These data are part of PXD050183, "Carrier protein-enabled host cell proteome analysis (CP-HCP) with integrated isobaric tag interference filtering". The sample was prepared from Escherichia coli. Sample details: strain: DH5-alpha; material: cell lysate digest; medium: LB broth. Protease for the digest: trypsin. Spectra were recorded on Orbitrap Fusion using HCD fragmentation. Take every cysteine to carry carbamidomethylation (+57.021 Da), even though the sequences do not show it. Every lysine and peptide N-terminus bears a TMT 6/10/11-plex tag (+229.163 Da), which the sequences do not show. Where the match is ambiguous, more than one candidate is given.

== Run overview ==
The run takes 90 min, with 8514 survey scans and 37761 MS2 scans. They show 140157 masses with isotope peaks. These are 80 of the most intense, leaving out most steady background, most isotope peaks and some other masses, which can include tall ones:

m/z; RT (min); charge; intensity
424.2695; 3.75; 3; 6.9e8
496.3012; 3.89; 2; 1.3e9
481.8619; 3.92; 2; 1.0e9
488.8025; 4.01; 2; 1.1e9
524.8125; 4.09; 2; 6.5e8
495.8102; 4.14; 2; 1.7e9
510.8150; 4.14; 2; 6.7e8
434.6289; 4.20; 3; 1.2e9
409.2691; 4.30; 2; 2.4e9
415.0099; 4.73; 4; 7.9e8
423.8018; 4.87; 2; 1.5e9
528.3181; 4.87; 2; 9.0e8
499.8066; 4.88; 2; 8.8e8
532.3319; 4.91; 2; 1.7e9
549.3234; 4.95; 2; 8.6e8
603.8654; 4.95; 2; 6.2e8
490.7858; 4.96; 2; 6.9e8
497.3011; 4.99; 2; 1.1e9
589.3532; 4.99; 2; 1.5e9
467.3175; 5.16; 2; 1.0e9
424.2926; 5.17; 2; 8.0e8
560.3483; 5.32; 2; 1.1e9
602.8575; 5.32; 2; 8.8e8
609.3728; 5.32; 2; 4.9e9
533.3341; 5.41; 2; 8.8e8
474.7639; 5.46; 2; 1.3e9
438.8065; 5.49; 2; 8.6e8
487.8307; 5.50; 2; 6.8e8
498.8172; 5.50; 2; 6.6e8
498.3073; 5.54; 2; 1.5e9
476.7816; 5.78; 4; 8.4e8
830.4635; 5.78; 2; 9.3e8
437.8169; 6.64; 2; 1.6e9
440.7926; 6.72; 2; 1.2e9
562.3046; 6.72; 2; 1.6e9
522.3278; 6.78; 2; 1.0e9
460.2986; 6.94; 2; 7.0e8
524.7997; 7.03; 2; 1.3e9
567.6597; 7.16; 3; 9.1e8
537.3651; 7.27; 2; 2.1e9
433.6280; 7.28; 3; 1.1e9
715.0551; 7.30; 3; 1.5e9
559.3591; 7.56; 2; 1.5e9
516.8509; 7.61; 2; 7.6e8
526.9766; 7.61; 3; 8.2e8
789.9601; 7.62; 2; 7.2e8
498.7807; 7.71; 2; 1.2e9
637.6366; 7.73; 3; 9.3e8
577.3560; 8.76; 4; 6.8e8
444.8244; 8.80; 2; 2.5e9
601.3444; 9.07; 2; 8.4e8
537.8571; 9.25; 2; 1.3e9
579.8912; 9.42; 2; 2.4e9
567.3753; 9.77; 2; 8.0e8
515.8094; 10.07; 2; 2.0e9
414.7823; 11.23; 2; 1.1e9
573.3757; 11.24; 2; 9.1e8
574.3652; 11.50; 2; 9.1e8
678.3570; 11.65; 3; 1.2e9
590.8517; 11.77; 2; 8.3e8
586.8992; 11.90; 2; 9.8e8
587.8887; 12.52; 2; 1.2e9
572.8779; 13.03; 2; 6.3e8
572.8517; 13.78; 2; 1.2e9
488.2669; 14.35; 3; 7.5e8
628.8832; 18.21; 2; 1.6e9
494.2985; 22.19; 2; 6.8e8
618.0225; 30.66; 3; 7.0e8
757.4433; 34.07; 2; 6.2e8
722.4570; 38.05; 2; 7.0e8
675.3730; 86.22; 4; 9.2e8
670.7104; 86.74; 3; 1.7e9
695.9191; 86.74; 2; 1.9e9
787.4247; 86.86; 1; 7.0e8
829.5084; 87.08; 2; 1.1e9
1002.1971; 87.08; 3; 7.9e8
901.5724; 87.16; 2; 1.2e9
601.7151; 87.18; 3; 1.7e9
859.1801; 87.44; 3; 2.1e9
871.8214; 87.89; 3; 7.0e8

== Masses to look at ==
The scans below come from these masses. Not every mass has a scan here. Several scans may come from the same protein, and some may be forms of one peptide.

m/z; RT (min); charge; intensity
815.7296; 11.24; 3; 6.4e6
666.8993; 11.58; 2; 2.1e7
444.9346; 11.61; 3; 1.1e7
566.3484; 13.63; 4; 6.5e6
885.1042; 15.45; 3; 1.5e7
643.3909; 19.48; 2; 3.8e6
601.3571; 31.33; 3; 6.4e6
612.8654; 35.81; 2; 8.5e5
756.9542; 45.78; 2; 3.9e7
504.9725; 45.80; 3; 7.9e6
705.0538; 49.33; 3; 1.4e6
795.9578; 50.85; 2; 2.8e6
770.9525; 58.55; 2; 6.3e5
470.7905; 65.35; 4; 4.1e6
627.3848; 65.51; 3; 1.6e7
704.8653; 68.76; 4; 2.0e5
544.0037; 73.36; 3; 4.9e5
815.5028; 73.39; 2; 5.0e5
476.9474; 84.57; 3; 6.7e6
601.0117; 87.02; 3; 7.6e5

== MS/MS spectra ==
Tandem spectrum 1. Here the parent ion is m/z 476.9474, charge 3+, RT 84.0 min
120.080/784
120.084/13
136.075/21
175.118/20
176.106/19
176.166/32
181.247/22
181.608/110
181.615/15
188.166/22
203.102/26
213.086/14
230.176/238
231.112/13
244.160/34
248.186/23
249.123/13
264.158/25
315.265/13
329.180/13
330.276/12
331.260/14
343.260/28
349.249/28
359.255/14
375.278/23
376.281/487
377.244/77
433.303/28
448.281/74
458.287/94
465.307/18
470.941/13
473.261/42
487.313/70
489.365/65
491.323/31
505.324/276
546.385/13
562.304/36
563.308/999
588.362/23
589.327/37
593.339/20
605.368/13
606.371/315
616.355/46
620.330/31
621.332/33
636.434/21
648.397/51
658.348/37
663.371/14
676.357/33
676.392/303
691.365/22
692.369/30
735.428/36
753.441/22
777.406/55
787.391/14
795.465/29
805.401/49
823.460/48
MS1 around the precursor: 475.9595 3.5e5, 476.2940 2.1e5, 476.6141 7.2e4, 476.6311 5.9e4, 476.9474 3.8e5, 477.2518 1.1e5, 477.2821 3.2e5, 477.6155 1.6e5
What each peak is: y1 376.281 | y2 505.324 | y3 606.371 | y4 753.441 | b1 377.244 | b2 448.281 | b3 563.308 | b4 676.392 | b5 823.460 | y1-NH3 359.255 | y2-H2O 487.313 | y2-H2O^2+ 244.160 | y3-H2O 588.362 | y4-H2O 735.428 | a1 349.249 | a4 648.397 | a5 795.465 | p-H2O^3+ 470.941 | F immonium 120.080
Assignment: FADLFTEK
Probability correct: 0.99
Source protein: Cysteine synthase A (cysK, P0ABK6)

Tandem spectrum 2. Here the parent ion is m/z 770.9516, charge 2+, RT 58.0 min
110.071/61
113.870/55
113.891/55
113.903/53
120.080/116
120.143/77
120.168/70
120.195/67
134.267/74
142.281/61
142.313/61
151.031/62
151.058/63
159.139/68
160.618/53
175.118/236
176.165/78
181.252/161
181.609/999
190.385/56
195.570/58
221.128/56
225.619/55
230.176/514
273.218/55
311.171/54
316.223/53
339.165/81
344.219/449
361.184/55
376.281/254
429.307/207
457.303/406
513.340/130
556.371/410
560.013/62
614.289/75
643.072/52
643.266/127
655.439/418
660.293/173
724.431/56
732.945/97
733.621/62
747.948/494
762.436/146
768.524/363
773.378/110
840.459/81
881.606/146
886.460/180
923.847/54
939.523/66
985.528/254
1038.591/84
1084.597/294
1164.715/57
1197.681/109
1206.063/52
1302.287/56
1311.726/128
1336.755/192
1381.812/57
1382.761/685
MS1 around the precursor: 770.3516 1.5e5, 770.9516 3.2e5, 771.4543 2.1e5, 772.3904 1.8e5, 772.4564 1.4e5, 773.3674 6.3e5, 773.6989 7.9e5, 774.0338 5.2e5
What each peak is: y1 175.118 | y3 361.184 | y6 660.293 | y7 773.378 | y8 886.460 | y9 985.528 | y10 1084.597 | y11 1197.681 | b1 344.219 | b2 457.303 | b3 556.371 | b4 655.439 | b5 768.524 | b6 881.606 | y6-NH3 643.266 | a1 316.223 | a2 429.307 | p-NH3^2+ 762.436
Assignment: NIVVILPSS[Formyl]GER
Probability correct: 0.45
Next best: NIVVILPS[Formyl]SGER (confidence 0.45)
Source protein: Cysteine synthase A (cysK, P0ABK6)

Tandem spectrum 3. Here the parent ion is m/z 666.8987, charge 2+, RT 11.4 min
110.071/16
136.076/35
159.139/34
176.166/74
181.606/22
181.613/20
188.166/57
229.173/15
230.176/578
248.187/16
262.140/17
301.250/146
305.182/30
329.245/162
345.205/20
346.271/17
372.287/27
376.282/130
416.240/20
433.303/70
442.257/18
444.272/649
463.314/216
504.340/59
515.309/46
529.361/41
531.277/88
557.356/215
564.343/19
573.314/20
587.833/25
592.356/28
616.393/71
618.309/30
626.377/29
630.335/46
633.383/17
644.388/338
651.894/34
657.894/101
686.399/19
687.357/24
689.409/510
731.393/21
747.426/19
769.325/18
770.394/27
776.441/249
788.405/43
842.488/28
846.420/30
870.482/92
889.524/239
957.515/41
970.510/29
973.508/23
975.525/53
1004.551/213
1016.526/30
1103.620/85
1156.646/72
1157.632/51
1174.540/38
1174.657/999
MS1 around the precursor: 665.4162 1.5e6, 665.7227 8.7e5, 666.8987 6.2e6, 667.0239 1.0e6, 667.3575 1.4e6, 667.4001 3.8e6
What each peak is: y1 376.282 | y2 463.314 | y3 592.356 | y4 689.409 | y4^2+ 345.205 | y5 776.441 | y6 889.524 | y7 1004.551 | b1 329.245 | b2 444.272 | b3 557.356 | b4 644.388 | b6 870.482 | b7 957.515 | b4-H2O 626.377 | a1 301.250 | a3 529.361 | a4 616.393 | a6 842.488 | p-H2O^2+ 657.894
Assignment: VDLSPESK
Probability correct: 0.99
Source protein: Universal stress protein A (uspA, P0AED2)

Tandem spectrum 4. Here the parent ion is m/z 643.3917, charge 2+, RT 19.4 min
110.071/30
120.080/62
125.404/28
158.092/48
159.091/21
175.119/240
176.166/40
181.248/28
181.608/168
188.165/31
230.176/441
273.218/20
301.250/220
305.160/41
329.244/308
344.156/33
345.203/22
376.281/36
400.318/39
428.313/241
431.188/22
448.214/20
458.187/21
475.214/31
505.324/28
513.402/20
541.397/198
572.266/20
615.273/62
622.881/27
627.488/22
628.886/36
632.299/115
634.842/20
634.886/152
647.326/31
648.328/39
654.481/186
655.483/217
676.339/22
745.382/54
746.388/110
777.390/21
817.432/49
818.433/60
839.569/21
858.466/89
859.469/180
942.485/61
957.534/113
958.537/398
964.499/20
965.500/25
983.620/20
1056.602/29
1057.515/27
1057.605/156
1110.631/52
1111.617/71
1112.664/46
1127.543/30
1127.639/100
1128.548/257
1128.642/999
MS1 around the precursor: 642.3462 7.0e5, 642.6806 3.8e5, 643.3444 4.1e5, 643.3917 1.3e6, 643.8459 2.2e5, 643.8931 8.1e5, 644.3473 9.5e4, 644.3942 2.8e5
What each peak is: y1 175.119 | y4 448.214 | y6 632.299 | y7 745.382 | y8 858.466 | y9 957.534 | b4 654.481 | y1-NH3 158.092 | y3-NH3 344.156 | y4-NH3 431.188 | y6-NH3 615.273 | int. PSSGE 458.187
Assignment: VVILPSSGER
Probability correct: 0.99
Source protein: Cysteine synthase A (cysK, P0ABK6)

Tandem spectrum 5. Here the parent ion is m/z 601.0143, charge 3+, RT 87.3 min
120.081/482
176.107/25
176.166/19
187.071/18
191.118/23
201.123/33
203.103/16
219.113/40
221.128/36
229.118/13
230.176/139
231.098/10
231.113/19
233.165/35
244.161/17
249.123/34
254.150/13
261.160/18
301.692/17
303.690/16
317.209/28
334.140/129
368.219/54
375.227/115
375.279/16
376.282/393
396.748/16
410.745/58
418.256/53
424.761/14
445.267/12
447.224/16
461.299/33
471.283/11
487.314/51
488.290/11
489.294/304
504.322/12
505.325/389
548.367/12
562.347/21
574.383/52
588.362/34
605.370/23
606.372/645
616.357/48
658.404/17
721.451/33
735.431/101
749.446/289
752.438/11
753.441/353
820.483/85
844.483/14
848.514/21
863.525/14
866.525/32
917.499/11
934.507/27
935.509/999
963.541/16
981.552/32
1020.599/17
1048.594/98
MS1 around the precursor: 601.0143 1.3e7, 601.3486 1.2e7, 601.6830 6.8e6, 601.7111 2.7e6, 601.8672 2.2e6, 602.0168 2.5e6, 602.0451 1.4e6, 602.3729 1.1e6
Against scan 1, the neutral mass is about 372.20 Da heavier. Shared peaks include that scan's y1, y2, y3 and y4. Moved by the same mass: that scan's b1 to 749.446 (b5 here), b2 to 820.483 (b6 here), b3 to 935.509 (b7 here), b4 to 1048.594 (b8 here).
What each peak is: y1 376.282 | y2 505.325 | y3 606.372 | y3^2+ 303.690 | y4 753.441 | y5 866.525 | y6 981.552 | b1 317.209 | b2 418.256 | b3 489.294 | b5 749.446 | b6 820.483 | b7 935.509 | b8 1048.594 | y2-H2O 487.314 | y2-NH3 488.290 | y2-H2O^2+ 244.161 | y3-H2O 588.362 | y4-H2O 735.431 | y4-H2O^2+ 368.219 | y5-H2O 848.514 | y5-H2O^2+ 424.761 | y6-H2O 963.541 | b3-H2O 471.283 | b7-H2O 917.499 | a3 461.299 | a5 721.451 | a8 1020.599 | int. AD 187.071 | int. FA-CO 191.118 | int. DL-CO 201.123 | int. TE-CO 203.103 | int. FA 219.113 | int. FT-CO 221.128 | int. DL 229.118 | int. TE 231.098 | int. FT-H2O 231.113 | int. LF-CO 233.165 | int. FT 249.123 | int. LF 261.160 | int. FAD 334.140 | int. LFAD 447.224 | F immonium 120.081
Assignment: STALFADLFTEK
Probability correct: 0.99
Source protein: Cysteine synthase A (cysK, P0ABK6)

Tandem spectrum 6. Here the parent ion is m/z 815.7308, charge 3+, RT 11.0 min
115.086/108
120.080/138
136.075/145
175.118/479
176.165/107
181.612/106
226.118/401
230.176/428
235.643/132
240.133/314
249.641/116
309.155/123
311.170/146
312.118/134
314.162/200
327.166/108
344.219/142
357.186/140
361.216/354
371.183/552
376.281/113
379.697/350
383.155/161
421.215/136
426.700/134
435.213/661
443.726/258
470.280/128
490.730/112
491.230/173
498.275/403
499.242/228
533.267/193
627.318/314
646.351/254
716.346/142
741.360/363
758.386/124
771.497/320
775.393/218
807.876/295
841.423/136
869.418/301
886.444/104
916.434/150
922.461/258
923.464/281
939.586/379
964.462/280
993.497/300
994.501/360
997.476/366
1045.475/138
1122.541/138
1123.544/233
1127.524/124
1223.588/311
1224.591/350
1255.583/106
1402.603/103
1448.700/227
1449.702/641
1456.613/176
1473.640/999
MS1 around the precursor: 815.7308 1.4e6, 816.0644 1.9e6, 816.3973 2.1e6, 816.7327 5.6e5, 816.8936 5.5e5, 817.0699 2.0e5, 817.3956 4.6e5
What each peak is: y1 175.118 | y5 533.267 | y6 646.351 | y7 775.393 | y8 922.461 | y9 993.497 | y10 1122.541 | y11 1223.588 | y13 1448.700 | b1 361.216 | b2 498.275 | b2^2+ 249.641 | b3 627.318 | b3^2+ 314.162 | b4 741.360 | b4^2+ 371.183 | b5 869.418 | b5^2+ 435.213 | b6 997.476 | b6^2+ 499.242 | y3-H2O 357.186 | y13-NH3^2+ 716.346 | b5-NH3^2+ 426.700 | b6-NH3^2+ 490.730 | b18-NH3^2+ 1127.524 | a2 470.280 | a5 841.423 | int. QP 226.118 | int. PQT-H2O 309.155 | int. PQT 327.166 | F immonium 120.080 | y8 isotope 923.464 | y9 isotope 994.501 | y11 isotope 1224.591
Assignment: MHENQQPQTEAFELSAAER
Probability correct: 0.99
Source protein: NADH-quinone oxidoreductase subunit E (nuoE, P0AFD1)

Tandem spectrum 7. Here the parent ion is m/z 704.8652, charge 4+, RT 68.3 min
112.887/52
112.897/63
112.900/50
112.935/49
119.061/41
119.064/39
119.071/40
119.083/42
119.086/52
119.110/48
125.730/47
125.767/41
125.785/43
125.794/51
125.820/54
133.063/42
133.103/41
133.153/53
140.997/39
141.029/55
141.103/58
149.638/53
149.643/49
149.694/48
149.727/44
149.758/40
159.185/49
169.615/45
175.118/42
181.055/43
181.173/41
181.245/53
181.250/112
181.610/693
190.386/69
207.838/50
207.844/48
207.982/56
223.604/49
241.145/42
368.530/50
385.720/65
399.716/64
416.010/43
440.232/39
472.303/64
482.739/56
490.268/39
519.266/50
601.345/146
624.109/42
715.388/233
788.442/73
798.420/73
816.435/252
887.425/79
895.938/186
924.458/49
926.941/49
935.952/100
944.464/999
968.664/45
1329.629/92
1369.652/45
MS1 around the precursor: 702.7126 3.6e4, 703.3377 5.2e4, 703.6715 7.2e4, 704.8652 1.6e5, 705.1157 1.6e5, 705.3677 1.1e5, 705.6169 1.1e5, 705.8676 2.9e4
What each peak is: y1 175.118 | y4 519.266 | y7 924.458 | y11 1329.629 | y15^2+ 895.938 | y16^2+ 944.464 | b2 472.303 | b3 601.345 | b4 715.388 | b5 816.435 | y8-NH3^2+ 482.739 | y15-NH3^2+ 887.425 | y16-NH3^2+ 935.952 | b5-H2O 798.420
Assignment: ELENTIPGFTRPNHGYLESWAR
Probability correct: 0.90
Source protein: Uracil-DNA glycosylase (ung, Q8X444)

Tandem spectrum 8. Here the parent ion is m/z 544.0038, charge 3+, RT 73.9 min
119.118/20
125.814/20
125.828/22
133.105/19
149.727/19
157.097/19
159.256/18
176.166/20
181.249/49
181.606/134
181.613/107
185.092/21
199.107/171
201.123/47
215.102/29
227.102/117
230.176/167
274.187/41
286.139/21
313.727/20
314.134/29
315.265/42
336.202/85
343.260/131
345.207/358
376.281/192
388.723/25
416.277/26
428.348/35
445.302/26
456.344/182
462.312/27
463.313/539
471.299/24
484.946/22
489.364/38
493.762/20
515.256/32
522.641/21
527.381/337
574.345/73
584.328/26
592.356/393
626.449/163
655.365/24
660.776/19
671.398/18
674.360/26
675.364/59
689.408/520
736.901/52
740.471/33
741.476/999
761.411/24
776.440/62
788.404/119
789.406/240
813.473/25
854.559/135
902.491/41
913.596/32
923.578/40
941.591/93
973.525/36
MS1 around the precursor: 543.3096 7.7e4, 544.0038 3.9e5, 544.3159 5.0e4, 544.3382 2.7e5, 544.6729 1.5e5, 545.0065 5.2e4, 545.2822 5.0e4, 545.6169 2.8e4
Compared with scan 3, this peptide measures about 297.21 Da heavier. The peaks in common include that scan's y1, y2, y3, y4, y4^2+ and y5. Moved by the same mass: that scan's b1 to 626.449 (b4 here), b2 to 741.476 (b5 here), b3 to 854.559 (b6 here), b4 to 941.591 (b7 here).
What each peak is: y1 376.281 | y2 463.313 | y3 592.356 | y4 689.408 | y4^2+ 345.207 | y5 776.440 | y5^2+ 388.723 | b1 343.260 | b2 456.344 | b3 527.381 | b4 626.449 | b5 741.476 | b6 854.559 | b7 941.591 | y2-H2O 445.302 | y3-H2O 574.345 | y4-H2O 671.398 | y4-H2O^2+ 336.202 | b7-H2O 923.578 | a1 315.265 | a2 428.348 | a7 913.596 | int. SP-CO 157.097 | int. SP 185.092
Assignment: LIAVDLSPESK
Probability correct: 0.99
Source protein: Universal stress protein A (uspA, P0AED2)

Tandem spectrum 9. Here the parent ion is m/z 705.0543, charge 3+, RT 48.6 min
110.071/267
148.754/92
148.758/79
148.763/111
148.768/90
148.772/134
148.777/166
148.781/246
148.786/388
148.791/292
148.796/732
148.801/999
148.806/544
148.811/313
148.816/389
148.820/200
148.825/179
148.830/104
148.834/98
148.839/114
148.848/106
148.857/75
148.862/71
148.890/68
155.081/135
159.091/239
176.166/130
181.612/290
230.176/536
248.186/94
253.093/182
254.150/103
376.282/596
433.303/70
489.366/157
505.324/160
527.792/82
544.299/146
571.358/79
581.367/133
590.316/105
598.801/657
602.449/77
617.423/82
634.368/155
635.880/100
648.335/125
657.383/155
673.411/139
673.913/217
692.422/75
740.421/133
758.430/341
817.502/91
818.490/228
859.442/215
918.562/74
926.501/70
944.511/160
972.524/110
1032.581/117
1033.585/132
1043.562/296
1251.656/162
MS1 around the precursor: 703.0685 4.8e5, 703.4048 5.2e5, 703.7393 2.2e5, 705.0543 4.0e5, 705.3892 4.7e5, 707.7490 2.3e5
What each peak is: y1 376.282 | y2 505.324 | y3 634.368 | y5 818.490 | y7 1032.581 | b3 544.299 | b4 657.383 | b5 758.430 | b6 944.511 | b8^2+ 598.801 | b9^2+ 648.335 | b5-H2O 740.421 | b6-H2O 926.501 | H immonium 110.071 | W immonium 159.091 | y7 isotope 1033.585
Assignment: ANELTWHDVLAEEK
Probability correct: 0.99
Source protein: Uracil-DNA glycosylase (ung, Q8X444)

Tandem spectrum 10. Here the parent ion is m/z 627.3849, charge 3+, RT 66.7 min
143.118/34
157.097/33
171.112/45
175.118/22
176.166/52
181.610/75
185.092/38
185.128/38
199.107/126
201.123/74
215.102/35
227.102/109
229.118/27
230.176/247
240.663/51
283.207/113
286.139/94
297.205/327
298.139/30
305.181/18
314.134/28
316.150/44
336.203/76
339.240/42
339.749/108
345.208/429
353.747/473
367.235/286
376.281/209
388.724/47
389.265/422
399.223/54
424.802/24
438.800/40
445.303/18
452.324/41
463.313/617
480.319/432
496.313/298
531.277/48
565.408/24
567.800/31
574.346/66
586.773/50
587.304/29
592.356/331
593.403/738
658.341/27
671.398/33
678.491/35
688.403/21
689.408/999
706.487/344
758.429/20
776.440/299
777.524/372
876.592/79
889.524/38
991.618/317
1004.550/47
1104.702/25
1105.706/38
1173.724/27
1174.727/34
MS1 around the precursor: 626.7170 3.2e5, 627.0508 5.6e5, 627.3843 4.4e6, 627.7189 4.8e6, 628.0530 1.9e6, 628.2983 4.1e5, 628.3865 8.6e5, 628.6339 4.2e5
Compared with scan 8, this peptide measures about 250.14 Da heavier. The peaks in common include that scan's y1, y2, y3, y4, y4^2+, y5 and y5^2+. Moved by the same mass: that scan's b1 to 593.403 (b3 here), b2 to 706.487 (b4 here), b3 to 777.524 (b5 here), b4 to 876.592 (b6 here), b5 to 991.618 (b7 here).
What each peak is: y1 376.281 | y2 463.313 | y3 592.356 | y4 689.408 | y4^2+ 345.208 | y5 776.440 | y5^2+ 388.724 | y6 889.524 | y7 1004.550 | b1 367.235 | b2 480.319 | b2^2+ 240.663 | b3 593.403 | b3^2+ 297.205 | b4 706.487 | b4^2+ 353.747 | b5 777.524 | b5^2+ 389.265 | b6 876.592 | b6^2+ 438.800 | b7 991.618 | b7^2+ 496.313 | b8 1104.702 | y2-H2O 445.303 | y3-H2O 574.346 | y4-H2O 671.398 | y4-H2O^2+ 336.203 | y5-H2O 758.429 | b9-H2O 1173.724 | a1 339.240 | a2 452.324 | a3 565.408 | a4 678.491 | int. AV-CO 143.118 | int. SP-CO 157.097 | int. AV 171.112 | int. SP 185.092 | int. IA 185.128 | int. PE-CO 199.107 | int. LS 201.123 | int. VD 215.102 | int. PE 227.102 | int. DL 229.118 | int. AVD 286.139 | int. DLS-H2O 298.139 | int. DLS 316.150 | b9-H2O isotope 1174.727
Assignment: HILIAVDLSPESK
Probability correct: 0.99
Source protein: Universal stress protein A (uspA, P0AED2)

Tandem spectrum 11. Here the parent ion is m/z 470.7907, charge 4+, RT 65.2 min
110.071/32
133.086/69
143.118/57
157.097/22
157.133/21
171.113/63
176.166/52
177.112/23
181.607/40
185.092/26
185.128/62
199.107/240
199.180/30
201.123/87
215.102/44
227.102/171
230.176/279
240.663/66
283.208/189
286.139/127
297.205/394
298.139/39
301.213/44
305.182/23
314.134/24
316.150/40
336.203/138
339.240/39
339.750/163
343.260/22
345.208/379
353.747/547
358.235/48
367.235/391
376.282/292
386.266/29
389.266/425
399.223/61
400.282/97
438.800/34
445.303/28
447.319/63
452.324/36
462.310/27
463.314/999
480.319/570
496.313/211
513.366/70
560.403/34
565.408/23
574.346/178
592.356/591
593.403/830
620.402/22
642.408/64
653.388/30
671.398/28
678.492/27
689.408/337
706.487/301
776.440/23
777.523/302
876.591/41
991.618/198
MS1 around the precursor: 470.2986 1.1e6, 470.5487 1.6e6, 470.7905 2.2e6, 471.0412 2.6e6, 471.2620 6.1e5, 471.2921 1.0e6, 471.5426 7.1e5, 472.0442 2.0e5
Same neutral mass as scan 10, in a different charge state, but 2 min earlier. Recurring here: that scan's b7, b7^2+, y1, y2, y3, y4, y4^2+ and y5.
What each peak is: y1 376.282 | y2 463.314 | y3 592.356 | y4 689.408 | y4^2+ 345.208 | y5 776.440 | b1 367.235 | b2 480.319 | b2^2+ 240.663 | b3 593.403 | b3^2+ 297.205 | b4 706.487 | b4^2+ 353.747 | b5 777.523 | b5^2+ 389.266 | b6 876.591 | b6^2+ 438.800 | b7 991.618 | b7^2+ 496.313 | y2-H2O 445.303 | y3-H2O 574.346 | y4-H2O 671.398 | y4-H2O^2+ 336.203 | b2-H2O 462.310 | a1 339.240 | a2 452.324 | a3 565.408 | a4 678.492 | int. AV-CO 143.118 | int. SP-CO 157.097 | int. IA-CO 157.133 | int. AV 171.113 | int. SP 185.092 | int. IA 185.128 | int. PE-CO 199.107 | int. LS 201.123 | int. VD 215.102 | int. PE 227.102 | int. AVD 286.139 | H immonium 110.071
Assignment: HILIAVDLSPESK
Probability correct: 0.99
Source protein: Universal stress protein A (uspA, P0AED2)

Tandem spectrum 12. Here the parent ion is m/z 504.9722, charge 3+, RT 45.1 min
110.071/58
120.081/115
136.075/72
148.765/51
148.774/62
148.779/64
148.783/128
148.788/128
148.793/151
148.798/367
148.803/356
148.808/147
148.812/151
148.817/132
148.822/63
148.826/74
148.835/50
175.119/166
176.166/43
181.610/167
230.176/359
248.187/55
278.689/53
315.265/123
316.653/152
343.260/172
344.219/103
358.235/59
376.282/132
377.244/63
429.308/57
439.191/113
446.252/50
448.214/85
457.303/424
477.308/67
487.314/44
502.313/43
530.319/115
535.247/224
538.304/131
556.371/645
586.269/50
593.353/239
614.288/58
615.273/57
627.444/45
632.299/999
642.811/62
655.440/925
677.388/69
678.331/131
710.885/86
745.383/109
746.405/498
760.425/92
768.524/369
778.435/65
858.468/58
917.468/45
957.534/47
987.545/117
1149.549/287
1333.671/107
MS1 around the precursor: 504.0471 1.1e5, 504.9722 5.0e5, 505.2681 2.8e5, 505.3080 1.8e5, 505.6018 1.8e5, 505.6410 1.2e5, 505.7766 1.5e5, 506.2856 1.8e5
Against scan 4, the neutral mass is about 227.13 Da heavier. Recurring here: that scan's y1, y4, y6, y7, y8 and y9.
What each peak is: y1 175.119 | y4 448.214 | y5 535.247 | y6 632.299 | y6^2+ 316.653 | y7 745.383 | y8 858.468 | y9 957.534 | b3 556.371 | b4 655.440 | b5 768.524 | y6-H2O 614.288 | y6-NH3 615.273
Assignment: NIVVILPSSGER
Probability correct: 0.99
Source protein: Cysteine synthase A (cysK, P0ABK6)

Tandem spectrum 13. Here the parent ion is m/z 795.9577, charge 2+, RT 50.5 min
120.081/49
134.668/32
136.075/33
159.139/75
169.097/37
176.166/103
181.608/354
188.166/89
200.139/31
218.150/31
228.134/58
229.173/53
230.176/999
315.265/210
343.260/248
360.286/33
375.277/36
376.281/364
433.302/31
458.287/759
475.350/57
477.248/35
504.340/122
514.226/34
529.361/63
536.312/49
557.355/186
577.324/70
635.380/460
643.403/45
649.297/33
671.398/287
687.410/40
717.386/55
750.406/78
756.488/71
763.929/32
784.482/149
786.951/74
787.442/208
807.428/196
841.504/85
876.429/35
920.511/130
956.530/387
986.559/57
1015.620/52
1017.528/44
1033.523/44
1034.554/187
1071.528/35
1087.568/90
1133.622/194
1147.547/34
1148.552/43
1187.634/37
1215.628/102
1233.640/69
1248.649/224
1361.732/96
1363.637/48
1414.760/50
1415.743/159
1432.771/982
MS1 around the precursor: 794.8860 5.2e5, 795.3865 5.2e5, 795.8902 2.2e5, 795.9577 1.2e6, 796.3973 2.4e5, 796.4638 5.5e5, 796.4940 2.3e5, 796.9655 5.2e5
What each peak is: y1 376.281 | y2 504.340 | y3 635.380 | y4 750.406 | y5 807.428 | y6 920.511 | y7 1034.554 | y8 1133.622 | y9 1248.649 | b1 343.260 | b2 458.287 | b3 557.355 | b4 671.398 | b5 784.482 | b6 841.504 | b7 956.530 | b8 1087.568 | b9 1215.628 | y7-NH3 1017.528 | a1 315.265 | a3 529.361 | a4 643.403 | a5 756.488 | a9 1187.634 | p-H2O^2+ 786.951 | p-NH3^2+ 787.442 | int. NL-CO 200.139 | int. NL 228.134
Assignment: IDVNLGDMQK
Probability correct: 0.99
Source protein: Universal stress protein A (uspA, P0AED2)

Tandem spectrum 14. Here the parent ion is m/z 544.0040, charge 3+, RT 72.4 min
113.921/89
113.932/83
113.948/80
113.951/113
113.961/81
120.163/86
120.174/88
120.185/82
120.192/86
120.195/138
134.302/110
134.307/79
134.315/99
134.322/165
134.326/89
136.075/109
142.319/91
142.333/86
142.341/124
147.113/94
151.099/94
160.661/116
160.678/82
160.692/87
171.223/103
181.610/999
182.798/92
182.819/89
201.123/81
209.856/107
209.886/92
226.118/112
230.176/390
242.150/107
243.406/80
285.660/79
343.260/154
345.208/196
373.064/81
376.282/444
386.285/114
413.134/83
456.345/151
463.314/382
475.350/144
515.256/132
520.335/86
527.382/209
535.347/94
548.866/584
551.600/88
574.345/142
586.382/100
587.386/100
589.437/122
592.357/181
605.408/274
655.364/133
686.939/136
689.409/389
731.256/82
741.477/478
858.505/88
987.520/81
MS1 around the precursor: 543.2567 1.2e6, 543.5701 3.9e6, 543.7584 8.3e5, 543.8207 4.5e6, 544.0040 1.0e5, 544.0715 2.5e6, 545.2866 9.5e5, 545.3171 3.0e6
Same precursor as scan 8, but 2 min earlier. Shared peaks include scan 8's b2, b3, b5, y1, y2, y3, y4 and y4^2+.
What each peak is: y1 376.282 | y2 463.314 | y3 592.357 | y4 689.409 | y4^2+ 345.208 | b1 343.260 | b2 456.345 | b3 527.382 | b5 741.477 | y3-H2O 574.345 | y7-NH3 987.520
Assignment: LIAVDLSPESK
Probability correct: 0.99
Source protein: Universal stress protein A (uspA, P0AED2)

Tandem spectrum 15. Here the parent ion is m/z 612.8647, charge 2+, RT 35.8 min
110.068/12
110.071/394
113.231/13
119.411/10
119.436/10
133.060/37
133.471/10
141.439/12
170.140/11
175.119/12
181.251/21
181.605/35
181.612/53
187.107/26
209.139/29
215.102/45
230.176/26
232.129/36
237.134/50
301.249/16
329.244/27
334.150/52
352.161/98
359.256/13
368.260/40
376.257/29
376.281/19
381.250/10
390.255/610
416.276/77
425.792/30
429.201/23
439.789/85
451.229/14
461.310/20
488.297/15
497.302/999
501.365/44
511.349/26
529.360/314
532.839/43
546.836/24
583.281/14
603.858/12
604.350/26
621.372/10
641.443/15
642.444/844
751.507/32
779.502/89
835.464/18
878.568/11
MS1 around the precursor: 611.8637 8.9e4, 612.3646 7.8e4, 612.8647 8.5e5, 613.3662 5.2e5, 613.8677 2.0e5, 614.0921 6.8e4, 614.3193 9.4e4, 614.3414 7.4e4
What each peak is: y1 133.060 | y2 232.129 | y5 583.281 | b1 329.244 | b2 416.276 | b3 529.360 | b4 642.444 | b5 779.502 | b5^2+ 390.255 | b6 878.568 | b6^2+ 439.789 | b7^2+ 497.302 | b8^2+ 546.836 | y2-NH3 215.102 | y4-NH3 429.201 | b3-H2O 511.349 | b5-H2O^2+ 381.250 | b7-H2O^2+ 488.297 | a1 301.249 | a3 501.365 | a5 751.507 | p-H2O^2+ 603.858 | p-NH3^2+ 604.350 | int. HV-CO 209.139 | int. HV 237.134 | int. HVD 352.161 | int. HVDV 451.229 | H immonium 110.071
Assignment: VSLIHVDVN
Probability correct: 0.99
Source protein: Universal stress protein A (uspA, P0AED2)

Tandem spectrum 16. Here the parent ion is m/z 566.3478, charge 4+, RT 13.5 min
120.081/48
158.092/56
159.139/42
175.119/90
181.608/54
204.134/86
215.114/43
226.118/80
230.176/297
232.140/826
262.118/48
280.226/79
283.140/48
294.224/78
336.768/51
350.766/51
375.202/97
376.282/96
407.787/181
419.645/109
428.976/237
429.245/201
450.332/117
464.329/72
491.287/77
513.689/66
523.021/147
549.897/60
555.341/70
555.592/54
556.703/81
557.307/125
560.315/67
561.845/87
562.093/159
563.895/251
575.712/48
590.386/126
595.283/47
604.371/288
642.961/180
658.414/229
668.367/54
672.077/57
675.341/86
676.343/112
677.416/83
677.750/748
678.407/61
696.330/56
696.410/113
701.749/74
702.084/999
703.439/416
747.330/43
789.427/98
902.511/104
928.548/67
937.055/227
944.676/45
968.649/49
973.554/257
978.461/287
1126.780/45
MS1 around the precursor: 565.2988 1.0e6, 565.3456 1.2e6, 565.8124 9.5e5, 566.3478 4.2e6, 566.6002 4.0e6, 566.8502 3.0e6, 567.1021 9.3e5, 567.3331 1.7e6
What each peak is: y1 175.119 | y2 232.140 | y5 595.283 | y6 696.330 | y9 978.461 | y10^2+ 668.367 | b1^2+ 294.224 | b2^2+ 350.766 | b3^2+ 407.787 | b4^2+ 464.329 | b5^2+ 642.961 | b5^3+ 428.976 | b8^3+ 523.021 | b9^3+ 556.703 | b10^3+ 590.386 | b12^3+ 677.750 | y1-NH3 158.092 | y2-NH3 215.114 | p-H2O^4+ 561.845 | p-NH3^4+ 562.093 | F immonium 120.081
Assignment: KLNIKPGQTTFDGR
Probability correct: 0.99
Source protein: NADH-quinone oxidoreductase subunit E (nuoE, P0AFD1)

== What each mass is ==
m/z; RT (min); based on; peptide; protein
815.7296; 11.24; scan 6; MHENQQPQTEAFELSAAER; nuoE
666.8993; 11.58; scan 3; VDLSPESK; uspA
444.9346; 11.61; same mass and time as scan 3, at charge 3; VDLSPESK; uspA
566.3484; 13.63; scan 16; KLNIKPGQTTFDGR; nuoE
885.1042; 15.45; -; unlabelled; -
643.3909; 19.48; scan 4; VVILPSSGER; cysK
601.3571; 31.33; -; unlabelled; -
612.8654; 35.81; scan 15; VSLIHVDVN; uspA
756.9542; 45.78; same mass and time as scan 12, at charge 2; NIVVILPSSGER; cysK
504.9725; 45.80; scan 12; NIVVILPSSGER; cysK
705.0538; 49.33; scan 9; ANELTWHDVLAEEK; ung
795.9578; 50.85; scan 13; IDVNLGDMQK; uspA
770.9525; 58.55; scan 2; NIVVILPSS[Formyl]GER (site uncertain); cysK
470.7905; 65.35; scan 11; HILIAVDLSPESK; uspA
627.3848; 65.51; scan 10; HILIAVDLSPESK; uspA
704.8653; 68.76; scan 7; ELENTIPGFTRPNHGYLESWAR; ung
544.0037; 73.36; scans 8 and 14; LIAVDLSPESK; uspA
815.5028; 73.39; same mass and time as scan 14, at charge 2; LIAVDLSPESK; uspA
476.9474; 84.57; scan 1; FADLFTEK; cysK
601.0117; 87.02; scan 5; STALFADLFTEK; cysK

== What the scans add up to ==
- Scans 1, 2, 4, 5 and 12: 4 peptides of Cysteine synthase A (cysK, P0ABK6). These scans cover residues 294-305 and 308-319 of its 323 residues.
- Scans 3, 8, 10, 11, 13, 14 and 15: 5 peptides of Universal stress protein A (uspA, P0AED2). These scans cover residues 5-17, 34-42 and 51-60 of its 144 residues.
- Scans 6 and 16: 2 peptides of NADH-quinone oxidoreductase subunit E (nuoE, P0AFD1). These scans cover residues 1-19 and 112-125 of its 166 residues.
- Scans 7 and 9: 2 peptides of Uracil-DNA glycosylase (ung, Q8X444). These scans cover residues 2-15 and 95-116 of its 229 residues.